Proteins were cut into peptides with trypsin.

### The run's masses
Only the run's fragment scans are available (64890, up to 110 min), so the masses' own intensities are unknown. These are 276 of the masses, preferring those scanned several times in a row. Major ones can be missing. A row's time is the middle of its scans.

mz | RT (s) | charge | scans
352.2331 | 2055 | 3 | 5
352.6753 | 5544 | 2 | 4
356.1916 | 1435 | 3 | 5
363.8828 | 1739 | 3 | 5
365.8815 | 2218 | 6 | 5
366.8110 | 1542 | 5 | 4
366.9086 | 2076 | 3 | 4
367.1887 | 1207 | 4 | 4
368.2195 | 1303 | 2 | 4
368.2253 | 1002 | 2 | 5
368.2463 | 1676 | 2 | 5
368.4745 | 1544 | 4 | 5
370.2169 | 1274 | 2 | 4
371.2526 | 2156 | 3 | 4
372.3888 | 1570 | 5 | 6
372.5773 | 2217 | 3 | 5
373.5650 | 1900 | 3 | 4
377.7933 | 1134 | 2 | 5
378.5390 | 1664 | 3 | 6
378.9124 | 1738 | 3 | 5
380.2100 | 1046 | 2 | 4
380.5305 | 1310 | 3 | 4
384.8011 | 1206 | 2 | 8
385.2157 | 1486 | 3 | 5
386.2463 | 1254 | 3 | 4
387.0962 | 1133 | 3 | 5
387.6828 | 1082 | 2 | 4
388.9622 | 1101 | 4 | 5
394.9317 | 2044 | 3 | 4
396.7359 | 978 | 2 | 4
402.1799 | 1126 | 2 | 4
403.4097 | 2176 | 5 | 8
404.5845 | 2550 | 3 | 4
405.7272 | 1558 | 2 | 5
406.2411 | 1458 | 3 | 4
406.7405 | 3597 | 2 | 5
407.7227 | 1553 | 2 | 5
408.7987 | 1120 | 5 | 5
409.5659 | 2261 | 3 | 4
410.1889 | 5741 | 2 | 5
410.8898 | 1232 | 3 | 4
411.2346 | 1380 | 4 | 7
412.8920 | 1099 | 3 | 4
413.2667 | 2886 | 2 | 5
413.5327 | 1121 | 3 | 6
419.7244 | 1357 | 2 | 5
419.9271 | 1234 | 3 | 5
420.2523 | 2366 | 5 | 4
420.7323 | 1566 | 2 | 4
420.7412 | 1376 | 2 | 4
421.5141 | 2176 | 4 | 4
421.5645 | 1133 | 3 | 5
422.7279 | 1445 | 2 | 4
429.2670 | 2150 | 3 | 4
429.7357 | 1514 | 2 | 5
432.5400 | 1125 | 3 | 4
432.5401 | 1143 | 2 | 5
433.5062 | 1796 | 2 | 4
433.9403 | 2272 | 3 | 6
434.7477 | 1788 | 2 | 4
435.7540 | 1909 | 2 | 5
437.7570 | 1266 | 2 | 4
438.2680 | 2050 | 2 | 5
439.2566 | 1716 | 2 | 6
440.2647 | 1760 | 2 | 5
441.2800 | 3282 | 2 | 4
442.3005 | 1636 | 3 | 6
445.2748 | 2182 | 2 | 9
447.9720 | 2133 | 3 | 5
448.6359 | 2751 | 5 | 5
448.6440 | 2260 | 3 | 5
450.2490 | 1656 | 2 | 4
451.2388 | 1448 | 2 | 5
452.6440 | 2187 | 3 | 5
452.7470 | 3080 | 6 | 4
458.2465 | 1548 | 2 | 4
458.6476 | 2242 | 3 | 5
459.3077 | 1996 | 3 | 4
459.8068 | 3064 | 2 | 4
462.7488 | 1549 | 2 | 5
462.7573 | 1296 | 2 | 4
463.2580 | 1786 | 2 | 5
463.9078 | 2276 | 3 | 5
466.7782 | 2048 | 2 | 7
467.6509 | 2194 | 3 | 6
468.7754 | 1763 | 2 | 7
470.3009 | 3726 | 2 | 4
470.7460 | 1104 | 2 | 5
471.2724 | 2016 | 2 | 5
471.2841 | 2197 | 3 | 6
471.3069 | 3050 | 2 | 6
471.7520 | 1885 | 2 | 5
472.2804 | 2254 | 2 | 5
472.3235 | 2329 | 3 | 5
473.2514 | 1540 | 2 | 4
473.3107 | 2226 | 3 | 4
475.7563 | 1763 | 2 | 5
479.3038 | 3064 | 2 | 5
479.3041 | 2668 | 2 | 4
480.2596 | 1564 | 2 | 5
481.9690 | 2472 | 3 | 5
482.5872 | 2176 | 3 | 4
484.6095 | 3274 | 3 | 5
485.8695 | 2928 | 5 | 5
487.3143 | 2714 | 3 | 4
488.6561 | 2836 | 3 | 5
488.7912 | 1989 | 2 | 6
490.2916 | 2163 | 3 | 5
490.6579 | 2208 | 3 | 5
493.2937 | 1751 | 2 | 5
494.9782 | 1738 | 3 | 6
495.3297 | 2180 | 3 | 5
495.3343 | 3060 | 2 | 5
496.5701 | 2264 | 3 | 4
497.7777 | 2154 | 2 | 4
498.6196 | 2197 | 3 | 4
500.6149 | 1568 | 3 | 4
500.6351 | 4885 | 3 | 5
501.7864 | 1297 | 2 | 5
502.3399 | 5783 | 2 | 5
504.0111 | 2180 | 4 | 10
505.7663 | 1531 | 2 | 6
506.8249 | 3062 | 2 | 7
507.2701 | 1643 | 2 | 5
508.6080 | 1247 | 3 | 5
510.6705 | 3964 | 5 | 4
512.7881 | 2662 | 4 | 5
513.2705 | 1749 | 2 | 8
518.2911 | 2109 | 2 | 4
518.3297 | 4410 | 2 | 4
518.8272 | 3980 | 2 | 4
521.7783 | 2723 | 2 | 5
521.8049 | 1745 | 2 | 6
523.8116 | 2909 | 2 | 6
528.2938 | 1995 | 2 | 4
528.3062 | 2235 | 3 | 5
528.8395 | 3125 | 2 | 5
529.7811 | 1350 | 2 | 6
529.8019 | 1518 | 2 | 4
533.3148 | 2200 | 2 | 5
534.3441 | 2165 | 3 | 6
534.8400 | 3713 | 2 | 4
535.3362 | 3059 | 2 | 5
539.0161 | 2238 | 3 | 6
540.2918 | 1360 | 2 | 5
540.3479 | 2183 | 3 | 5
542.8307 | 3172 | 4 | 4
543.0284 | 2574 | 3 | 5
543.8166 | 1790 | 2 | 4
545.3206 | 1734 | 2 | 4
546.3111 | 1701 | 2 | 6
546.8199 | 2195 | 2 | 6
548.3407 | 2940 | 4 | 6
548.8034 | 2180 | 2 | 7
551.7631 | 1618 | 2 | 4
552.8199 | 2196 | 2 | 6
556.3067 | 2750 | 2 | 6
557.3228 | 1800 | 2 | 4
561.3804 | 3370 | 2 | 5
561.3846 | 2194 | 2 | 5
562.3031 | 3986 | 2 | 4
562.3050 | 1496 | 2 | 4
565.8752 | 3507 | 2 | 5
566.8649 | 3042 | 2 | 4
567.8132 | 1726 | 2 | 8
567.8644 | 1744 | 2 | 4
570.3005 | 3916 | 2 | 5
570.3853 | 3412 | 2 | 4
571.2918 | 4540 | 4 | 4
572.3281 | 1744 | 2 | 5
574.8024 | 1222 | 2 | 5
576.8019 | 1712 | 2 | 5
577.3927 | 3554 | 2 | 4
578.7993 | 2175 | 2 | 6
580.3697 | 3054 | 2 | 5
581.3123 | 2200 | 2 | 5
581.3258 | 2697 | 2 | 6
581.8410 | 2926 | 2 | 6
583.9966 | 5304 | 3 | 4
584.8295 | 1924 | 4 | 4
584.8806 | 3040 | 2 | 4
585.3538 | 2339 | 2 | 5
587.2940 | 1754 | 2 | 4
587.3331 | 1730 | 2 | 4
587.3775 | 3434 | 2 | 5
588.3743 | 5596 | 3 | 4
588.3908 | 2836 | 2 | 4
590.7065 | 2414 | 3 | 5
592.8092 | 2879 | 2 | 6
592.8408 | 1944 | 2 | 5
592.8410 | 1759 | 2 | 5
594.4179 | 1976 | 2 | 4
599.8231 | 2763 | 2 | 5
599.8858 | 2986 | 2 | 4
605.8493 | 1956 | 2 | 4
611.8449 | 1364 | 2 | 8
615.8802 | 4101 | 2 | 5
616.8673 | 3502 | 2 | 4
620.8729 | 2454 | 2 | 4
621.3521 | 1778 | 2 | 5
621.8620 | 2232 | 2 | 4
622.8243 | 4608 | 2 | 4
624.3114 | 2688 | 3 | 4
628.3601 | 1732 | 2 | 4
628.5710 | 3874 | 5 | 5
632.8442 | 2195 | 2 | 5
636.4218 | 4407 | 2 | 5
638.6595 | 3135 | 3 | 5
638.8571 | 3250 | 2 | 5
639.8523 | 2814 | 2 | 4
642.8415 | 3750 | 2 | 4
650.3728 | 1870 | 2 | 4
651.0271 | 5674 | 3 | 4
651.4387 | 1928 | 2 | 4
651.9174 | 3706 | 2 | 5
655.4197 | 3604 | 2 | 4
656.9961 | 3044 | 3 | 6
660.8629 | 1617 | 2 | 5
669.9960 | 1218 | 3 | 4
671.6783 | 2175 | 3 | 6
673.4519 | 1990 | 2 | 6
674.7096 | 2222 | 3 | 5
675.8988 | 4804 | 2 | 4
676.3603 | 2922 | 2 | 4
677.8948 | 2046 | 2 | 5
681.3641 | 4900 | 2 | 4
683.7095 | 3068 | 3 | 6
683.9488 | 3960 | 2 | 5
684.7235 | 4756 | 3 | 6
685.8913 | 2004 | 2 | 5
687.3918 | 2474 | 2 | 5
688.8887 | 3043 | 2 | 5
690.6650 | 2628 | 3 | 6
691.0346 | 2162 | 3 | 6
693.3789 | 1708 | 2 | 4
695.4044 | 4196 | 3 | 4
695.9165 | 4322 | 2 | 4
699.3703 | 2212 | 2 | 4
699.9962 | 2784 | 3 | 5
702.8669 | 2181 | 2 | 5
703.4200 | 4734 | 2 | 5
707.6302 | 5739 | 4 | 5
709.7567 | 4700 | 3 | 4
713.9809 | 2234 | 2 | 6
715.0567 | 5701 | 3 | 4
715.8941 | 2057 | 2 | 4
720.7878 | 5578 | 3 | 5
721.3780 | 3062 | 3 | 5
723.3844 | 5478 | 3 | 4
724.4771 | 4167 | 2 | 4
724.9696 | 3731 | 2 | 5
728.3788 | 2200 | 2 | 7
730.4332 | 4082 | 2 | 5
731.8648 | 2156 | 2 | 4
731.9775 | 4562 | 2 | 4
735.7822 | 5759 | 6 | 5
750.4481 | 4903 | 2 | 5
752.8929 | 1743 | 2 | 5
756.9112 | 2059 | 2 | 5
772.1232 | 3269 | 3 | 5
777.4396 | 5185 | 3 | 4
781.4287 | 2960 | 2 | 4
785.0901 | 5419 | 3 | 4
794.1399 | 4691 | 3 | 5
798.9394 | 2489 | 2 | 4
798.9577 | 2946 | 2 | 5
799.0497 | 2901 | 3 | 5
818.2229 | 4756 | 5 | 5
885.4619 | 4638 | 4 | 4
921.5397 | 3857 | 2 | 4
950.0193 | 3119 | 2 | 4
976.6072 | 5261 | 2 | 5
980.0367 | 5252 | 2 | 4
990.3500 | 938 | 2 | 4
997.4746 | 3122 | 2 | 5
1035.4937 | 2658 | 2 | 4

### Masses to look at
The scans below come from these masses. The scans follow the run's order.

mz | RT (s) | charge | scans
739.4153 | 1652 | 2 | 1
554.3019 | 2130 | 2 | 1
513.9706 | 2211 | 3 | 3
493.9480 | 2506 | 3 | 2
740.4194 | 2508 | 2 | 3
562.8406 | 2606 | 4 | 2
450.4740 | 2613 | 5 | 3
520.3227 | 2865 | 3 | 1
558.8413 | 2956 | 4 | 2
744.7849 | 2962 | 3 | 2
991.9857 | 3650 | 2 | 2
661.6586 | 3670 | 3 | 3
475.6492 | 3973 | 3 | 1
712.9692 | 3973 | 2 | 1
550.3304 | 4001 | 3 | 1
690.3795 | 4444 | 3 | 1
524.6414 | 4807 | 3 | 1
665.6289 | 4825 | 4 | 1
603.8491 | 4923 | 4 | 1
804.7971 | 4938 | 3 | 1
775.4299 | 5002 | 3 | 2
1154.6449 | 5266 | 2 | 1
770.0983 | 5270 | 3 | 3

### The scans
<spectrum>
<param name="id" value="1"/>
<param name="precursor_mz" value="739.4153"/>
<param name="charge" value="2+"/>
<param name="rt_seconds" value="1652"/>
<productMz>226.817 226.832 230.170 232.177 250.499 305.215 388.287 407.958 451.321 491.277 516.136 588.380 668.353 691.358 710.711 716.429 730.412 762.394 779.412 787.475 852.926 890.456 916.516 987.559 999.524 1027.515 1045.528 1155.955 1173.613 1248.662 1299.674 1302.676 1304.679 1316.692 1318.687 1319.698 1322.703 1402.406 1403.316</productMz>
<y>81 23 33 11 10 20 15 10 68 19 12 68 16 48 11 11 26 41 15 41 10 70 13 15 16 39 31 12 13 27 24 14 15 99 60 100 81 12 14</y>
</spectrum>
Rank 1: [TMTpro]-GEAEAQHK[TMTpro] [99%]
Fragment assignments: 305.215 = tag ion, 451.321 = y1, 491.277 = b2, 588.380 = y2, 691.358 = b4, 716.429 = y3, 730.412 = parent-H2O 2+, 762.394 = b5, 787.475 = y4, 890.456 = b6, 916.516 = y5, 987.559 = y6, 999.524 = a7, 1027.515 = b7

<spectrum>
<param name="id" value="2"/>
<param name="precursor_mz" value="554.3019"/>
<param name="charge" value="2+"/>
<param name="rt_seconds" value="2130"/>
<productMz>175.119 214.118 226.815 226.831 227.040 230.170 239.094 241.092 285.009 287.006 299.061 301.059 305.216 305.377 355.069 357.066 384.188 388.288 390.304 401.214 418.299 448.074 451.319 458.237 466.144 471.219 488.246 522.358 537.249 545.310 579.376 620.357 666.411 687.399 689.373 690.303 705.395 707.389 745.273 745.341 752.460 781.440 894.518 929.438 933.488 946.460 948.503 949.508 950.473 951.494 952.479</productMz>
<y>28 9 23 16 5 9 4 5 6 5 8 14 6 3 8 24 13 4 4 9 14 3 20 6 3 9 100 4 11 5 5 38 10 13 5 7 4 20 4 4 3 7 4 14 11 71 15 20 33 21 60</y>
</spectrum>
Rank 1: [TMTpro]-LSDSPER [80%]
Fragment assignments: 175.119 = y1, 305.216 = tag ion, 384.188 = y3-NH3, 390.304 = a1, 401.214 = y3, 418.299 = b1, 471.219 = y4-NH3, 488.246 = y4, 620.357 = b3, 689.373 = b4-H2O, 690.303 = y6, 707.389 = b4, 933.488 = b6

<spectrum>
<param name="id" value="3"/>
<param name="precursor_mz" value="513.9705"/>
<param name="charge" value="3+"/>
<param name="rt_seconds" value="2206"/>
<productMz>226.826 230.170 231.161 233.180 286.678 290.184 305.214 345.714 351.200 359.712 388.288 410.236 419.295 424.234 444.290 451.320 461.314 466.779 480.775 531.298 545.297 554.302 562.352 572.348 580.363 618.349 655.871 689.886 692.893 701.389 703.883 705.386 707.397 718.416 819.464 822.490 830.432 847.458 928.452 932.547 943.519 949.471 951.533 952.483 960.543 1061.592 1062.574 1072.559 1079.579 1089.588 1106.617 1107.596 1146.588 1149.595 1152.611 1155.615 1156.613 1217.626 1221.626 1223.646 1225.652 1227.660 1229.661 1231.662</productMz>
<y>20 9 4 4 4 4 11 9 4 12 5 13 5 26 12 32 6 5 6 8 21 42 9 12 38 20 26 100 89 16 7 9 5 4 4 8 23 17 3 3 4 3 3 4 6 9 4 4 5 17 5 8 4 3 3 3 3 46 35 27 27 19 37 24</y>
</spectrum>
Rank 1: [TMTpro]-RQEEIEK[TMTpro] [99%]
Fragment assignments: 231.161 = b1 2+, 286.678 = b2-NH3 2+, 305.214 = tag ion, 351.200 = b3-NH3 2+, 359.712 = b3 2+, 424.234 = b4 2+, 451.320 = y1, 461.314 = b1, 480.775 = b5 2+, 531.298 = y6-H2O 2+, 545.297 = b6 2+, 562.352 = y2-H2O, 572.348 = b2-NH3, 580.363 = y2, 701.389 = b3-NH3, 718.416 = b3, 819.464 = a4, 822.490 = y4, 830.432 = b4-NH3, 847.458 = b4, 932.547 = a5, 943.519 = b5-NH3, 951.533 = y5, 960.543 = b5, 1061.592 = a6, 1072.559 = b6-NH3, 1089.588 = b6

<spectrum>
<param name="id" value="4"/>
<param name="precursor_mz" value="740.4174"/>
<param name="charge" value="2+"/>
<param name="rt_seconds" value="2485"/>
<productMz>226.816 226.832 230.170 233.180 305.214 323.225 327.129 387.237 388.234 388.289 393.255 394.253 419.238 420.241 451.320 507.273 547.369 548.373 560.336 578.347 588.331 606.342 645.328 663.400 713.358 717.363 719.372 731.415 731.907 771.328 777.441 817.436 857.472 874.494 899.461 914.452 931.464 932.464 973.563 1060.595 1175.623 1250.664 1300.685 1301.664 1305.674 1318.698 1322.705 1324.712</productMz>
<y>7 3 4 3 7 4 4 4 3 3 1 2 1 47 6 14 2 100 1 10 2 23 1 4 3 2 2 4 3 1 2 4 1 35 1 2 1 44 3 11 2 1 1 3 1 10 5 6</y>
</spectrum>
Rank 1: [TMTpro]-N[Deamidated]SVPNDPK[TMTpro] [99%]
Fragment assignments: 305.214 = tag ion, 327.129 = internal PND, 420.241 = b1, 451.320 = y1, 507.273 = b2, 548.373 = y2, 578.347 = a3, 588.331 = b3-H2O, 606.342 = b3, 663.400 = y3, 731.415 = parent-H2O 2+, 731.907 = parent-NH3 2+, 777.441 = y4, 817.436 = b5, 857.472 = y5-NH3, 874.494 = y5, 914.452 = b6-H2O, 932.464 = b6, 973.563 = y6, 1060.595 = y7

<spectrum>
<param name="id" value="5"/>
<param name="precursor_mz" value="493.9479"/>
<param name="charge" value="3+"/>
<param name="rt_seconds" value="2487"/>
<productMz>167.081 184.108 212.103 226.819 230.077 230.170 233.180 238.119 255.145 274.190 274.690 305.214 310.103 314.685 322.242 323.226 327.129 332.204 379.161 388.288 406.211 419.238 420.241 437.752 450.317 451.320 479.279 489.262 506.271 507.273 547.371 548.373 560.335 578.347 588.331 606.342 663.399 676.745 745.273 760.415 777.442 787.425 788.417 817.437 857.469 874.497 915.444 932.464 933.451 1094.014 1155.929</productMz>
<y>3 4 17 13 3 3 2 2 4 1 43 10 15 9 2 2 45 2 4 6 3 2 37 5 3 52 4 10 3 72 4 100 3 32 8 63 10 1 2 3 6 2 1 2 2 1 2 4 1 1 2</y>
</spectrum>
The same neutral mass as scan 4, at another charge and at about the same time. The peaks in common include scan 4's b3, b5, b6, y1, y2, y3, y4 and y5.
Rank 1: [TMTpro]-N[Deamidated]SVPNDPK[TMTpro] [99%]
Fragment assignments: 184.108 = internal PN-CO, 212.103 = internal PN, 230.077 = internal ND, 274.690 = y2 2+, 305.214 = tag ion, 327.129 = internal PND, 332.204 = y3 2+, 420.241 = b1, 437.752 = y5 2+, 451.320 = y1, 479.279 = a2, 489.262 = b2-H2O, 507.273 = b2, 548.373 = y2, 578.347 = a3, 588.331 = b3-H2O, 606.342 = b3, 663.399 = y3, 760.415 = y4-NH3, 777.442 = y4, 817.437 = b5, 857.469 = y5-NH3, 874.497 = y5, 915.444 = b6-NH3, 932.464 = b6

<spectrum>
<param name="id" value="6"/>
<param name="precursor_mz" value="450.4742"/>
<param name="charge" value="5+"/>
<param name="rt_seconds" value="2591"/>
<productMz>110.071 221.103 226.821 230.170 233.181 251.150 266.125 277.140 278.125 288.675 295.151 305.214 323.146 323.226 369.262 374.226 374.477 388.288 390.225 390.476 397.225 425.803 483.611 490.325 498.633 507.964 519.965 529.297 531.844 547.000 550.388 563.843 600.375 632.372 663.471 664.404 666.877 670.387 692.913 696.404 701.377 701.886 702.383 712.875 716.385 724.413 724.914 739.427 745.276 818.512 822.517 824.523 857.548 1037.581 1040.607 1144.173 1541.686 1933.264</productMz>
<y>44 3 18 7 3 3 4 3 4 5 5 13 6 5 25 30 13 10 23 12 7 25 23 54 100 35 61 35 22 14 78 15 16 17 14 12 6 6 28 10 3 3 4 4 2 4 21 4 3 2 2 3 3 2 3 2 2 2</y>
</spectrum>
Rank 1: [TMTpro]-K[TMTpro]LEM[Oxidation]HQGHLVK[TMTpro] [99%]
Fragment assignments: 110.071 = immonium H, 251.150 = internal HL, 266.125 = internal HQ, 305.214 = tag ion, 323.146 = internal HQG, 369.262 = b1 2+, 425.803 = b2 2+, 483.611 = b7 3+, 490.325 = b3 2+, 529.297 = b8 3+, 550.388 = y2, 563.843 = b4 2+, 632.372 = b5 2+, 663.471 = y3, 696.404 = b6 2+, 724.914 = b7 2+, 857.548 = y5

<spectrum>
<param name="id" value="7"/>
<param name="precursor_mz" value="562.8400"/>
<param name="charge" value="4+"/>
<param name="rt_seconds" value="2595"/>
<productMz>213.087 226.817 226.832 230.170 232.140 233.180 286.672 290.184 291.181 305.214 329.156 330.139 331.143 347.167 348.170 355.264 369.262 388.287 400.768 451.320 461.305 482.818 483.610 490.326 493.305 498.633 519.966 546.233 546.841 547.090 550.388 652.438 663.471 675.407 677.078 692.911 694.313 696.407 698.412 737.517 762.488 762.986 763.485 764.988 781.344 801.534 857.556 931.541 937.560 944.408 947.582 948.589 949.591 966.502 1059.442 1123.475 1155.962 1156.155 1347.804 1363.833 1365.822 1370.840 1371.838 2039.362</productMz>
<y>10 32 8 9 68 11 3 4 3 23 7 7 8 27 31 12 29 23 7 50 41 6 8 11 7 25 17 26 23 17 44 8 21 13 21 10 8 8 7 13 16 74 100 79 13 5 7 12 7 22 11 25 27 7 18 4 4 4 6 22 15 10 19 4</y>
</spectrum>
Same neutral mass as scan 6, in a different charge state and at about the same time. Shared peaks include scan 6's b1 2+, b3 2+, b6 2+, b7 3+, y2, y3 and y5.
Rank 1: [TMTpro]-K[TMTpro]LEM[Oxidation]HQGHLVK[TMTpro] [99%]
Fragment assignments: 305.214 = tag ion, 369.262 = b1 2+, 400.768 = y4 2+, 451.320 = y1, 483.610 = b7 3+, 490.326 = b3 2+, 493.305 = y6 2+, 546.841 = parent-CH4SO 4+, 547.090 = parent-CH4SO 4+ 13C, 550.388 = y2, 663.471 = y3, 696.407 = b6 2+, 737.517 = b1, 857.556 = y5

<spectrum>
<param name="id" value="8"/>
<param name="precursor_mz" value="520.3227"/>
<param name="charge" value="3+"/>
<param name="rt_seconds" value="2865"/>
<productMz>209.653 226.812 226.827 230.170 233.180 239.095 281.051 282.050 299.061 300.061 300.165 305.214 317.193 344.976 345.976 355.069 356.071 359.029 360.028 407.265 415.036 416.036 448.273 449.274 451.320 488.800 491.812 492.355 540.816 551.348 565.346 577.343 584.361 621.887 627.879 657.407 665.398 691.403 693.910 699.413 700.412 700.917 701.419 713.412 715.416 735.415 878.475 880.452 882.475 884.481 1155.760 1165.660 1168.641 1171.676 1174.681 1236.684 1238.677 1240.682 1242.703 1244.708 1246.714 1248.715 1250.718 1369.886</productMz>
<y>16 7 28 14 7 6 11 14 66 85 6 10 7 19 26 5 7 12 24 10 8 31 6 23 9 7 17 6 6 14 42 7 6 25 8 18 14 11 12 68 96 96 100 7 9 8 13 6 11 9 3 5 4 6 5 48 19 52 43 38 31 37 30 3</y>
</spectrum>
Rank 1: [TMTpro]-SK[TMTpro]GTFIAAR [90%]
Fragment assignments: 300.165 = y3-NH3, 305.214 = tag ion, 317.193 = y3, 491.812 = b4 2+, 565.346 = b5 2+, 577.343 = y5, 584.361 = y8 2+, 621.887 = b6 2+, 657.407 = b7 2+, 735.415 = y7

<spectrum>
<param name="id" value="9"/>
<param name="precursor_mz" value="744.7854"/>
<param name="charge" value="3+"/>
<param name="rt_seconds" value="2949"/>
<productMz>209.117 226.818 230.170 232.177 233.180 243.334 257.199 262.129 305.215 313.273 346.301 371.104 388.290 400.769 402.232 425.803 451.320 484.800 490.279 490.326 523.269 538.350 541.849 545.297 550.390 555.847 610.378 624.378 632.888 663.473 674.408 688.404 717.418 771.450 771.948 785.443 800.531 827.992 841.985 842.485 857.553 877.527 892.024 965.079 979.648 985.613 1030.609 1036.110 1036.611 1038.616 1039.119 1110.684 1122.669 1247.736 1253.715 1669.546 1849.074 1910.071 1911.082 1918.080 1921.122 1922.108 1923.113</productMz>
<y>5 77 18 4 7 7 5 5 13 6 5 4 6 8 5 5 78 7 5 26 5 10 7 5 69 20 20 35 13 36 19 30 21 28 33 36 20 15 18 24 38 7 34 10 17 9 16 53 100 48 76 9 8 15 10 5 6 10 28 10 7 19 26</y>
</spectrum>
Relative to scan 7, the neutral mass is about 16.00 Da lighter. Shared peaks include scan 7's b3 2+, y1, y2, y3, y4 2+ and y5. Moved by the same mass, divided by the ion's charge: that scan's b6 2+ to 688.404.
Rank 1: [TMTpro]-K[TMTpro]LEMHQGHLVK[TMTpro] [99%]
Fragment assignments: 305.215 = tag ion, 400.769 = y4 2+, 425.803 = b2 2+, 451.320 = y1, 484.800 = y6-NH3 2+, 490.326 = b3 2+, 550.390 = y2, 555.847 = b4 2+, 624.378 = b5 2+, 663.473 = y3, 688.404 = b6 2+, 785.443 = b8 2+, 800.531 = y4, 841.985 = b9 2+, 842.485 = b9 2+ 13C, 857.553 = y5, 979.648 = b3, 985.613 = y6, 1110.684 = b4, 1122.669 = y7, 1247.736 = b5, 1253.715 = y8

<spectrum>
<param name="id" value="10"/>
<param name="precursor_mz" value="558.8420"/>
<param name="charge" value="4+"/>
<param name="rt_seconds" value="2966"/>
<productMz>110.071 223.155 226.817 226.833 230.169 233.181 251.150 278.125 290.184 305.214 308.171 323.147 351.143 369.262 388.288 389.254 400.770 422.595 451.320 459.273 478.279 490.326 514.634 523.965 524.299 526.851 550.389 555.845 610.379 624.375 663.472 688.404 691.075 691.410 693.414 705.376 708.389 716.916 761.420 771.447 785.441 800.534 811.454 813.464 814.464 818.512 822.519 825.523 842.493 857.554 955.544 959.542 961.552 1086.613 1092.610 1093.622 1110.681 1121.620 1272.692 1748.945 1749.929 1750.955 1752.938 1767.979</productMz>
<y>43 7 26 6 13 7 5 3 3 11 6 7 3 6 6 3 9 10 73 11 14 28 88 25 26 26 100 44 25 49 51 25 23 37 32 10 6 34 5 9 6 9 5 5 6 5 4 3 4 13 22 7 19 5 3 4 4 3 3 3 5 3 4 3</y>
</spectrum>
The same neutral mass as scan 9, in a different charge state and at about the same time. Shared peaks include that scan's b6 2+, b8 2+, y1, y2, y3, y4, y4 2+ and y5.
Rank 1: [TMTpro]-K[TMTpro]LEMHQGHLVK[TMTpro] [99%]
Fragment assignments: 110.071 = immonium H, 223.155 = internal HL-CO, 251.150 = internal HL, 305.214 = tag ion, 308.171 = internal GHL, 323.147 = internal HQG, 369.262 = b1 2+, 400.770 = y4 2+, 451.320 = y1, 459.273 = b6 3+, 478.279 = b7 3+, 490.326 = b3 2+, 523.965 = b8 3+, 524.299 = b8 3+ 13C, 550.389 = y2, 555.845 = b4 2+, 624.375 = b5 2+, 663.472 = y3, 688.404 = b6 2+, 716.916 = b7 2+, 785.441 = b8 2+, 800.534 = y4, 857.554 = y5, 1110.681 = b4

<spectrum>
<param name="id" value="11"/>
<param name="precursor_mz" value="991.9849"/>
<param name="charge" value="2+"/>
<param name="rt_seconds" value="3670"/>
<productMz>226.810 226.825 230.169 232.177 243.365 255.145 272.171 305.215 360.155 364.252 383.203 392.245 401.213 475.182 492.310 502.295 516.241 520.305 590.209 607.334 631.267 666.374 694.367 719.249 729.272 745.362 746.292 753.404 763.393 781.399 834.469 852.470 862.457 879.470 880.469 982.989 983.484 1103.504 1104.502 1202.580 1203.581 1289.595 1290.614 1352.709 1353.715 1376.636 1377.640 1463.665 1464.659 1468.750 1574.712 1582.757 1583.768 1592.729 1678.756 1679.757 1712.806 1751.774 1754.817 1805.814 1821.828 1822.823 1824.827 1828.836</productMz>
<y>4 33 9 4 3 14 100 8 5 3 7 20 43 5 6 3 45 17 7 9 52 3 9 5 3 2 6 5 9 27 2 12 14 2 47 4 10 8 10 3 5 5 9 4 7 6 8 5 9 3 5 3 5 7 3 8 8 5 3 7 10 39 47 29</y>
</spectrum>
Rank 1: [TMTpro]-SQSSSVIPFDDDEPR [99%]
Fragment assignments: 255.145 = y2-NH3, 272.171 = y2, 305.215 = tag ion, 360.155 = internal PFD, 364.252 = a1, 383.203 = y3-H2O, 392.245 = b1, 401.213 = y3, 475.182 = internal PFDD, 492.310 = a2, 502.295 = b2-H2O, 516.241 = y4, 520.305 = b2, 590.209 = internal PFDDD, 607.334 = b3, 631.267 = y5, 666.374 = a4, 694.367 = b4, 719.249 = internal PFDDDE, 729.272 = y6-NH3, 746.292 = y6, 753.404 = a5, 763.393 = b5-H2O, 781.399 = b5, 852.470 = a6, 862.457 = b6-H2O, 880.469 = b6, 1103.504 = y9, 1104.502 = y9 13C, 1202.580 = y10, 1289.595 = y11, 1352.709 = b10, 1376.636 = y12, 1377.640 = y12 13C, 1463.665 = y13, 1582.757 = b12, 1583.768 = b12 13C

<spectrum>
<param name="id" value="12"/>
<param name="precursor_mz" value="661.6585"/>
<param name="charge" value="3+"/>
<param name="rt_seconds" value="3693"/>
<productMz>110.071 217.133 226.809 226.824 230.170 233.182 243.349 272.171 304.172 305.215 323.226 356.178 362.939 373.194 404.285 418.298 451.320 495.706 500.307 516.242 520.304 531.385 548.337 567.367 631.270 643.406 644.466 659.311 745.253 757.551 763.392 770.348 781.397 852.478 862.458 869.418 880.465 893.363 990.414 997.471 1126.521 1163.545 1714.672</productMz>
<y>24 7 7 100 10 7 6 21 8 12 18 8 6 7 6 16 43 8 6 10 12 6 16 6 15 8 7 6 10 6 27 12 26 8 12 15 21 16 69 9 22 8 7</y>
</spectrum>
The same neutral mass as scan 11, at another charge and at about the same time. Shared peaks include that scan's b2, b5, b6, y2, y4 and y5.
Rank 1: [TMTpro]-SQSSSVIPFDDDEPR [99%]
Fragment assignments: 272.171 = y2, 305.215 = tag ion, 495.706 = y8 2+, 516.242 = y4, 520.304 = b2, 631.270 = y5, 763.392 = b5-H2O, 781.397 = b5, 852.478 = a6, 862.458 = b6-H2O, 880.465 = b6, 893.363 = y7, 990.414 = y8

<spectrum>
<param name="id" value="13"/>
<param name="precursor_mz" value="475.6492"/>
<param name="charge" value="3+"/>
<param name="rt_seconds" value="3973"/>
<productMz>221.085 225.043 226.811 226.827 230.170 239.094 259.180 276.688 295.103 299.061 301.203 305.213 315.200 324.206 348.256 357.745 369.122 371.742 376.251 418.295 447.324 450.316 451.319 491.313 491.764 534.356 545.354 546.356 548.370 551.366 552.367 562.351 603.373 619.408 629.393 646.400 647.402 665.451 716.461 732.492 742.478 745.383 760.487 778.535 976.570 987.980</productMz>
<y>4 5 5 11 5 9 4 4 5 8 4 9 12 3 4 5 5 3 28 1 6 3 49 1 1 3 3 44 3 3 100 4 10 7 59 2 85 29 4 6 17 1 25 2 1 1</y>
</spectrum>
Rank 1: [TMTpro]-AVATIITK[TMTpro] [99%]
Fragment assignments: 276.688 = y2 2+, 305.213 = tag ion, 348.256 = a1, 376.251 = b1, 447.324 = a2, 451.319 = y1, 534.356 = y2-H2O, 546.356 = b3, 552.367 = y2, 619.408 = a4, 629.393 = b4-H2O, 647.402 = b4, 665.451 = y3, 732.492 = a5, 742.478 = b5-H2O, 760.487 = b5, 778.535 = y4

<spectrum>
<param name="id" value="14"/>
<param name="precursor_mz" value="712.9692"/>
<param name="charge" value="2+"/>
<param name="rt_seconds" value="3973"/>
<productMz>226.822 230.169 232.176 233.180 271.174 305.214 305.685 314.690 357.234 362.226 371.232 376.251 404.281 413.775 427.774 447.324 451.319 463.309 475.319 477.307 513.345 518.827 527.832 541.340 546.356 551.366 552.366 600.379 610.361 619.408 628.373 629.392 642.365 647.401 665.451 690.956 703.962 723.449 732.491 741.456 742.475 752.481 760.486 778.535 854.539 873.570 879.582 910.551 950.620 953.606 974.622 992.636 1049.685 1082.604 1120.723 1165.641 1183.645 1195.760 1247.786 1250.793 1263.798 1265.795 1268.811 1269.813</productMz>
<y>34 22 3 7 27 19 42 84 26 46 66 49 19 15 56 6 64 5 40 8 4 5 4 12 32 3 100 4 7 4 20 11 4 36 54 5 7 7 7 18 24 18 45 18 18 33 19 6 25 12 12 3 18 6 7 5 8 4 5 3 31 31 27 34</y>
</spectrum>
Same neutral mass as scan 13, in a different charge state and at about the same time. Recurring here: that scan's b1, b3, b4, b5, y1, y2, y3 and y4.
Rank 1: [TMTpro]-AVATIITK[TMTpro] [99%]
Fragment assignments: 305.214 = tag ion, 376.251 = b1, 447.324 = a2, 451.319 = y1, 475.319 = b2, 546.356 = b3, 552.366 = y2, 619.408 = a4, 629.392 = b4-H2O, 647.401 = b4, 665.451 = y3, 703.962 = parent-H2O 2+, 732.491 = a5, 742.475 = b5-H2O, 760.486 = b5, 778.535 = y4, 873.570 = b6, 879.582 = y5, 950.620 = y6, 974.622 = b7, 1049.685 = y7
Likely interfering peptide: [TMTpro]-VHSLLVTGDGTSLTK[TMTpro], charge 3, m/z 712.75; its peaks: 541.340 = b2, 628.373 = b3, 741.456 = b4, 752.481 = y4, 854.539 = b5, 910.551 = y6, 953.606 = b6, 1082.604 = y8, 1183.645 = y9

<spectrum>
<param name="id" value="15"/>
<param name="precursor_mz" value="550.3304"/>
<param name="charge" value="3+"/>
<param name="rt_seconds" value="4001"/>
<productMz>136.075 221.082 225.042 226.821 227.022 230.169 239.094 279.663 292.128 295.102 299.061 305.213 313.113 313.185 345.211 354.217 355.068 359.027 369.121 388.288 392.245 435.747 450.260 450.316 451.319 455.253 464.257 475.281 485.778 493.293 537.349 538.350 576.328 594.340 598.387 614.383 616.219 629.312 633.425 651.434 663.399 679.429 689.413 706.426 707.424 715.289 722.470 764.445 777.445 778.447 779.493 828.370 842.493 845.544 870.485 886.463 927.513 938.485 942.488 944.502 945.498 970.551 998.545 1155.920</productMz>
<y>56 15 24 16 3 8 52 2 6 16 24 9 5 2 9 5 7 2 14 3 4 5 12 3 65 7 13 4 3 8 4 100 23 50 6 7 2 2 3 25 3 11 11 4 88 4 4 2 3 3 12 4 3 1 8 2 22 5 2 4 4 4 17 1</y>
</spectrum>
Rank 1: [TMTpro]-STTLYGALSK[TMTpro] [99%]
Fragment assignments: 136.075 = immonium Y, 292.128 = internal YGA, 305.213 = tag ion, 392.245 = b1, 451.319 = y1, 475.281 = b2-H2O, 493.293 = b2, 538.350 = y2, 576.328 = b3-H2O, 594.340 = b3, 633.425 = y3-H2O, 651.434 = y3, 679.429 = a4, 689.413 = b4-H2O, 707.424 = b4, 722.470 = y4, 779.493 = y5, 842.493 = a5, 870.485 = b5, 927.513 = b6, 970.551 = a7, 998.545 = b7

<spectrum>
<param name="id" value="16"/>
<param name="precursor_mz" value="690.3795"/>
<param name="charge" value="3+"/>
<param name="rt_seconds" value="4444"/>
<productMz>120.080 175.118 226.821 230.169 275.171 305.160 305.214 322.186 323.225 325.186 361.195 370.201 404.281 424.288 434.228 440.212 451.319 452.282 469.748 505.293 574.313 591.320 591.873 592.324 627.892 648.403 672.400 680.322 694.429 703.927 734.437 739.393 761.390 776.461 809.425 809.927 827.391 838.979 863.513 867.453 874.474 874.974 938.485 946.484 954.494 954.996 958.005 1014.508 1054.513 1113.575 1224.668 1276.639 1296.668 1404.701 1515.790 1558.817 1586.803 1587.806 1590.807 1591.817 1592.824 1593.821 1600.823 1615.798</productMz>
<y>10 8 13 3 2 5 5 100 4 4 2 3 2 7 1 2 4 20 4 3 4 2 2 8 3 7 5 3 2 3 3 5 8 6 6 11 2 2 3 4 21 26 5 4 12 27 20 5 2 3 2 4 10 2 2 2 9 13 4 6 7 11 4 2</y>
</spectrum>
Rank 1: [TMTpro]-FPVQYVNRPNLDFR [90%]
Fragment assignments: 120.080 = immonium F, 175.118 = y1, 305.160 = y2-NH3, 305.214 = tag ion, 322.186 = y2, 325.186 = internal PVQ, 424.288 = a1, 440.212 = internal PNLD, 452.282 = b1, 648.403 = b3, 761.390 = y6, 776.461 = b4, 809.425 = y13 2+, 809.927 = y13 2+ 13C, 874.474 = b12 2+, 874.974 = b12 2+ 13C, 1014.508 = y8-NH3, 1113.575 = y9-NH3, 1276.639 = y10-NH3, 1404.701 = y11-NH3, 1600.823 = y13-NH3

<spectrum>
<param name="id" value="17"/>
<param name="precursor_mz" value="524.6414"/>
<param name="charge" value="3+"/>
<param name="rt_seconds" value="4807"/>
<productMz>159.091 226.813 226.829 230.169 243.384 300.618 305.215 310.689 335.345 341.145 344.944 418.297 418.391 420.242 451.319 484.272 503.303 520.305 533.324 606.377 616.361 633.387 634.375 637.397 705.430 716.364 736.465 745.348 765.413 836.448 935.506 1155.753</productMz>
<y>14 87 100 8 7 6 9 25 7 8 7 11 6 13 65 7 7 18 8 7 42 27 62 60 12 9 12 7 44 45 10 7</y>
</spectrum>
Rank 1: [TMTpro]-DLTMAVWK[TMTpro] [99%]
Fragment assignments: 159.091 = immonium W, 305.215 = tag ion, 310.689 = y2-NH3 2+, 420.242 = b1, 451.319 = y1, 520.305 = y6 2+, 533.324 = b2, 606.377 = a3, 616.361 = b3-H2O, 634.375 = b3, 637.397 = y2, 736.465 = y3, 765.413 = b4, 836.448 = b5, 935.506 = b6

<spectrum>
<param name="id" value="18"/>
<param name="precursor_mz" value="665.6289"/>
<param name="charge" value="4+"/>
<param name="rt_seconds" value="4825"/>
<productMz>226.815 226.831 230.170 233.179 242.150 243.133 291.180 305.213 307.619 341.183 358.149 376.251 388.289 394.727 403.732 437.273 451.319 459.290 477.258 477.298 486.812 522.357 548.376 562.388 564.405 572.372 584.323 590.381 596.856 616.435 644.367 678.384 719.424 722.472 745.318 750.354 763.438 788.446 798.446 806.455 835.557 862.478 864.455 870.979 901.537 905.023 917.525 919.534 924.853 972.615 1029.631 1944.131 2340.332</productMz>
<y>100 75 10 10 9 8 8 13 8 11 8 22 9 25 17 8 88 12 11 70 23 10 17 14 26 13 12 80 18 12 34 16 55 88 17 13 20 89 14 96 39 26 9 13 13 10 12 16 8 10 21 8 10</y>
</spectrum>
Rank 1: [TMTpro]-ATIESIQSGLYYGHLGTIK[TMTpro] [99%]
Fragment assignments: 242.150 = internal IQ, 243.133 = internal IE, 305.213 = tag ion, 358.149 = internal YGH, 376.251 = b1, 451.319 = y1, 459.290 = b2-H2O, 477.298 = b2, 486.812 = y6 2+, 562.388 = a3, 564.405 = y2, 572.372 = b3-H2O, 590.381 = b3, 596.856 = y8 2+, 678.384 = y9 2+, 719.424 = b4, 722.472 = y4, 763.438 = y11 2+, 788.446 = b5-H2O, 798.446 = y12-NH3 2+, 806.455 = b5, 835.557 = y5, 862.478 = y13-NH3 2+, 870.979 = y13 2+, 901.537 = b6-H2O, 919.534 = b6, 972.615 = y6, 1029.631 = y7

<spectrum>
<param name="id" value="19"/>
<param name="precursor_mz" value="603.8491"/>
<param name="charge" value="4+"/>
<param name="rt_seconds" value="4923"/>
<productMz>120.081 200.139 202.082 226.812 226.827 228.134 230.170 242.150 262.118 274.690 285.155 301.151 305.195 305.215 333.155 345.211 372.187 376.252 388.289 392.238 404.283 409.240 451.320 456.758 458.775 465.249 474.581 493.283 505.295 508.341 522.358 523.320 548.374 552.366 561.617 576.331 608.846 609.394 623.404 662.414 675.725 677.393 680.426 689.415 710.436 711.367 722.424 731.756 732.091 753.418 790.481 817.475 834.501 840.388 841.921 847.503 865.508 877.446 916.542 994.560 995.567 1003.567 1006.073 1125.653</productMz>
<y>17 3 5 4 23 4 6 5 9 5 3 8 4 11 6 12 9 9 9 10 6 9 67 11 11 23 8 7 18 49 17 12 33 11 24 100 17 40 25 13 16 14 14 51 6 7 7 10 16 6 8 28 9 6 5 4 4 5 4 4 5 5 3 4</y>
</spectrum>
Rank 1: [TMTpro]-EAAIQVSNVAIFNAATGK[TMTpro] [99%]
Fragment assignments: 120.081 = immonium F, 200.139 = internal QV-CO, 202.082 = internal SN, 228.134 = internal QV, 242.150 = internal IQ, 262.118 = internal FN, 285.155 = internal NVA, 301.151 = internal VSN, 305.195 = y3 2+, 305.215 = tag ion, 333.155 = internal FNA, 372.187 = internal SNVA, 451.320 = y1, 505.295 = b2, 508.341 = y2, 576.331 = b3, 609.394 = y3, 662.414 = y4-H2O, 680.426 = y4, 689.415 = b4, 817.475 = b5, 847.503 = y6-H2O, 865.508 = y6, 916.542 = b6, 994.560 = y7-H2O, 995.567 = y7-H2O 13C, 1003.567 = b7, 1125.653 = y8

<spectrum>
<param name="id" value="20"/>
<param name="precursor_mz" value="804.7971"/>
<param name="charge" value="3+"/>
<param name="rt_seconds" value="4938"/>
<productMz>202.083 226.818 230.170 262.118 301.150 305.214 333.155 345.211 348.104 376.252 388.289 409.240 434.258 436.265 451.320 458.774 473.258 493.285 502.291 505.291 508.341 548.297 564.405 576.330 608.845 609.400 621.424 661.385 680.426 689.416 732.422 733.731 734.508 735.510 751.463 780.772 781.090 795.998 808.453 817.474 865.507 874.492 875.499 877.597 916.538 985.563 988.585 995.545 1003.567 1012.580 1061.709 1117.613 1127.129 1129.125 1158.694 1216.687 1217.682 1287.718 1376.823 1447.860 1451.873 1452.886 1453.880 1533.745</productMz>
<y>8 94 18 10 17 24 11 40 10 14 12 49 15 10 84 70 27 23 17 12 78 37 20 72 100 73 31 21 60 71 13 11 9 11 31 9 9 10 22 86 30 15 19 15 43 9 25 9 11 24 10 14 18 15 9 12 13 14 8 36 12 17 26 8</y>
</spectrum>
Same neutral mass as scan 19, in a different charge state and at about the same time. Shared peaks include scan 19's b4, b5, b6, b7, y1, y2, y4 and y6.
Rank 1: [TMTpro]-EAAIQVSNVAIFNAATGK[TMTpro] [99%]
Fragment assignments: 202.083 = internal SN, 262.118 = internal FN, 301.150 = internal VSN, 305.214 = tag ion, 333.155 = internal FNA, 434.258 = b1, 451.320 = y1, 505.291 = b2, 508.341 = y2, 576.330 = b3, 680.426 = y4, 689.416 = b4, 751.463 = y5, 817.474 = b5, 865.507 = y6, 916.538 = b6, 985.563 = b7-H2O, 995.545 = y7-NH3, 1003.567 = b7, 1012.580 = y7, 1117.613 = b8, 1216.687 = b9, 1217.682 = b9 13C, 1287.718 = b10
Likely interfering peptide: [TMTpro]-AGDIAAAIGLK[TMTpro], charge 2, m/z 804.50; its peaks: 548.297 = b3, 564.405 = y2, 621.424 = y3, 661.385 = b4, 732.422 = b5, 734.508 = y4, 874.492 = b7

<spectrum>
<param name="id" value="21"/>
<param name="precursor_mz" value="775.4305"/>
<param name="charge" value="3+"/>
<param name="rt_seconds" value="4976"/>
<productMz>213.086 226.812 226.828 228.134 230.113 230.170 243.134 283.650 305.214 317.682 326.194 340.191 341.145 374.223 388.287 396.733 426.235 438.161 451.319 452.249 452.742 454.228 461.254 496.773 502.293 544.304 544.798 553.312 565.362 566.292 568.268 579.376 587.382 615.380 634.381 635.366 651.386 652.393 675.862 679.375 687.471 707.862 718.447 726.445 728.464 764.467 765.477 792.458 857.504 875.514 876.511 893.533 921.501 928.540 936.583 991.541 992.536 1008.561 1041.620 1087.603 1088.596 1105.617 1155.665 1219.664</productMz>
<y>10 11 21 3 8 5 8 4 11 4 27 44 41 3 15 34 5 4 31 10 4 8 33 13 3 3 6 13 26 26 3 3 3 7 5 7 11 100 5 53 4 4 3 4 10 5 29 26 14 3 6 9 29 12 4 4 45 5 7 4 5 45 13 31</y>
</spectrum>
Rank 1: [TMTpro]-M[Oxidation]NLLEALNPDQISNK[TMTpro] [99%]
Fragment assignments: 213.086 = internal PD, 228.134 = internal NL, 243.134 = internal LE, 305.214 = tag ion, 341.145 = internal PDQ, 451.319 = y1, 452.249 = b1, 454.228 = internal PDQI, 502.293 = b2-CH4SO, 544.304 = y7-H2O 2+, 544.798 = y7-NH3 2+, 553.312 = y7 2+, 565.362 = y2, 566.292 = b2, 615.380 = b3-CH4SO, 634.381 = y3-H2O, 635.366 = y3-NH3, 651.386 = a3, 652.393 = y3, 679.375 = b3, 728.464 = b4-CH4SO, 764.467 = a4, 765.477 = y4, 792.458 = b4, 857.504 = b5-CH4SO, 876.511 = y5-NH3, 893.533 = y5, 921.501 = b5, 928.540 = b6-CH4SO, 991.541 = y6-NH3, 992.536 = b6, 1008.561 = y6, 1041.620 = b7-CH4SO, 1087.603 = b7-H2O, 1088.596 = b7-NH3, 1105.617 = b7, 1155.665 = b8-CH4SO, 1219.664 = b8

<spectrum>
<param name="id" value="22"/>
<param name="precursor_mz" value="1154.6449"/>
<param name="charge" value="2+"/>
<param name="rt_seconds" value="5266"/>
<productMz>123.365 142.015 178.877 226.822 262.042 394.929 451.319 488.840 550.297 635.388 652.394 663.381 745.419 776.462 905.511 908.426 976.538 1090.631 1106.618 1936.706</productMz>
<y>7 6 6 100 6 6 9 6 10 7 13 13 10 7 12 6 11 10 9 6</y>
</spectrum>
Compared with scan 21, the neutral mass is about 15.99 Da lighter. The peaks in common include scan 21's y1 and y3. Moved by the same mass: scan 21's b2 to 550.297, b3 to 663.381, b4 to 776.462, b5 to 905.511, b6 to 976.538.
Rank 1: [TMTpro]-MNLLEALNPDQISNK[TMTpro] [99%]
Fragment assignments: 451.319 = y1, 550.297 = b2, 635.388 = a3, 652.394 = y3, 663.381 = b3, 776.462 = b4, 905.511 = b5, 976.538 = b6

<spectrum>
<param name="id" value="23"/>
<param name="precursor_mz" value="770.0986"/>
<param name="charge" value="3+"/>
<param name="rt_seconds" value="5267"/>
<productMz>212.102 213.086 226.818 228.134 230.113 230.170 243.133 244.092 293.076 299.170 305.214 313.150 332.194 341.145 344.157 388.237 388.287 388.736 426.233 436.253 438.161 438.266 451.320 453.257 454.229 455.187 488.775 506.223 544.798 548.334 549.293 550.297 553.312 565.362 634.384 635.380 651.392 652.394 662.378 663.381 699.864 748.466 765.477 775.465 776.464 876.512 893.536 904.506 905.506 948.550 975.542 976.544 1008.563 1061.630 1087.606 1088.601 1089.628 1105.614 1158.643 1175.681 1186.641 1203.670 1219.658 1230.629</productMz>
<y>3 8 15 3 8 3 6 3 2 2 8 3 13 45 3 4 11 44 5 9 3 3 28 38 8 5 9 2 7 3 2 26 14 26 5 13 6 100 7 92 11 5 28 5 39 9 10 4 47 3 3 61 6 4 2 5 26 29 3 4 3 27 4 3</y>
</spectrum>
Same neutral mass as scan 22, in a different charge state and at about the same time. Recurring here: scan 22's b2, b3, b4, b5, b6, y1 and y3.
Rank 1: [TMTpro]-MNLLEALNPDQISNK[TMTpro] [99%]
Fragment assignments: 212.102 = internal NP, 213.086 = internal PD, 228.134 = internal NL, 243.133 = internal LE, 244.092 = internal DQ, 299.170 = internal ALN, 305.214 = tag ion, 341.145 = internal PDQ, 436.253 = b1, 438.266 = y5-H2O 2+, 451.320 = y1, 454.229 = internal PDQI, 455.187 = internal NPDQ, 544.798 = y7-NH3 2+, 548.334 = y2-NH3, 550.297 = b2, 553.312 = y7 2+, 565.362 = y2, 634.384 = y3-H2O, 635.380 = a3, 652.394 = y3, 663.381 = b3, 748.466 = a4, 765.477 = y4, 776.464 = b4, 876.512 = y5-NH3, 893.536 = y5, 905.506 = b5, 948.550 = a6, 976.544 = b6, 1008.563 = y6, 1061.630 = a7, 1087.606 = y7-H2O, 1089.628 = b7, 1105.614 = y7, 1175.681 = a8, 1186.641 = b8-NH3, 1203.670 = b8, 1219.658 = y8

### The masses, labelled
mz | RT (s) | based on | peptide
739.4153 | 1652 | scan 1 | [TMTpro]-GEAEAQHK[TMTpro]
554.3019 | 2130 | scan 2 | [TMTpro]-LSDSPER (uncertain)
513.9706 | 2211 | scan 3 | [TMTpro]-RQEEIEK[TMTpro]
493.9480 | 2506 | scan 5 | [TMTpro]-N[Deamidated]SVPNDPK[TMTpro]
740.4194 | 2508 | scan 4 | [TMTpro]-N[Deamidated]SVPNDPK[TMTpro]
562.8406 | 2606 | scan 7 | [TMTpro]-K[TMTpro]LEM[Oxidation]HQGHLVK[TMTpro]
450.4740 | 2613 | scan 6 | [TMTpro]-K[TMTpro]LEM[Oxidation]HQGHLVK[TMTpro]
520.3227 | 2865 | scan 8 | [TMTpro]-SK[TMTpro]GTFIAAR
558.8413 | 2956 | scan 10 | [TMTpro]-K[TMTpro]LEMHQGHLVK[TMTpro]
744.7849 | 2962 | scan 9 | [TMTpro]-K[TMTpro]LEMHQGHLVK[TMTpro]
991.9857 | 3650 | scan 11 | [TMTpro]-SQSSSVIPFDDDEPR
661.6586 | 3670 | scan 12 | [TMTpro]-SQSSSVIPFDDDEPR
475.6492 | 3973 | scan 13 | [TMTpro]-AVATIITK[TMTpro]
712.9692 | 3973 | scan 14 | [TMTpro]-AVATIITK[TMTpro]
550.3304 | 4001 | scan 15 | [TMTpro]-STTLYGALSK[TMTpro]
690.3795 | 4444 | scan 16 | [TMTpro]-FPVQYVNRPNLDFR
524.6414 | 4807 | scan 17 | [TMTpro]-DLTMAVWK[TMTpro]
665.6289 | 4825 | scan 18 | [TMTpro]-ATIESIQSGLYYGHLGTIK[TMTpro]
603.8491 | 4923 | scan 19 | [TMTpro]-EAAIQVSNVAIFNAATGK[TMTpro]
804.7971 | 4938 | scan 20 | [TMTpro]-EAAIQVSNVAIFNAATGK[TMTpro]
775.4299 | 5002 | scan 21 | [TMTpro]-M[Oxidation]NLLEALNPDQISNK[TMTpro]
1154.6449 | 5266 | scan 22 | [TMTpro]-MNLLEALNPDQISNK[TMTpro]
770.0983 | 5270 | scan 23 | [TMTpro]-MNLLEALNPDQISNK[TMTpro]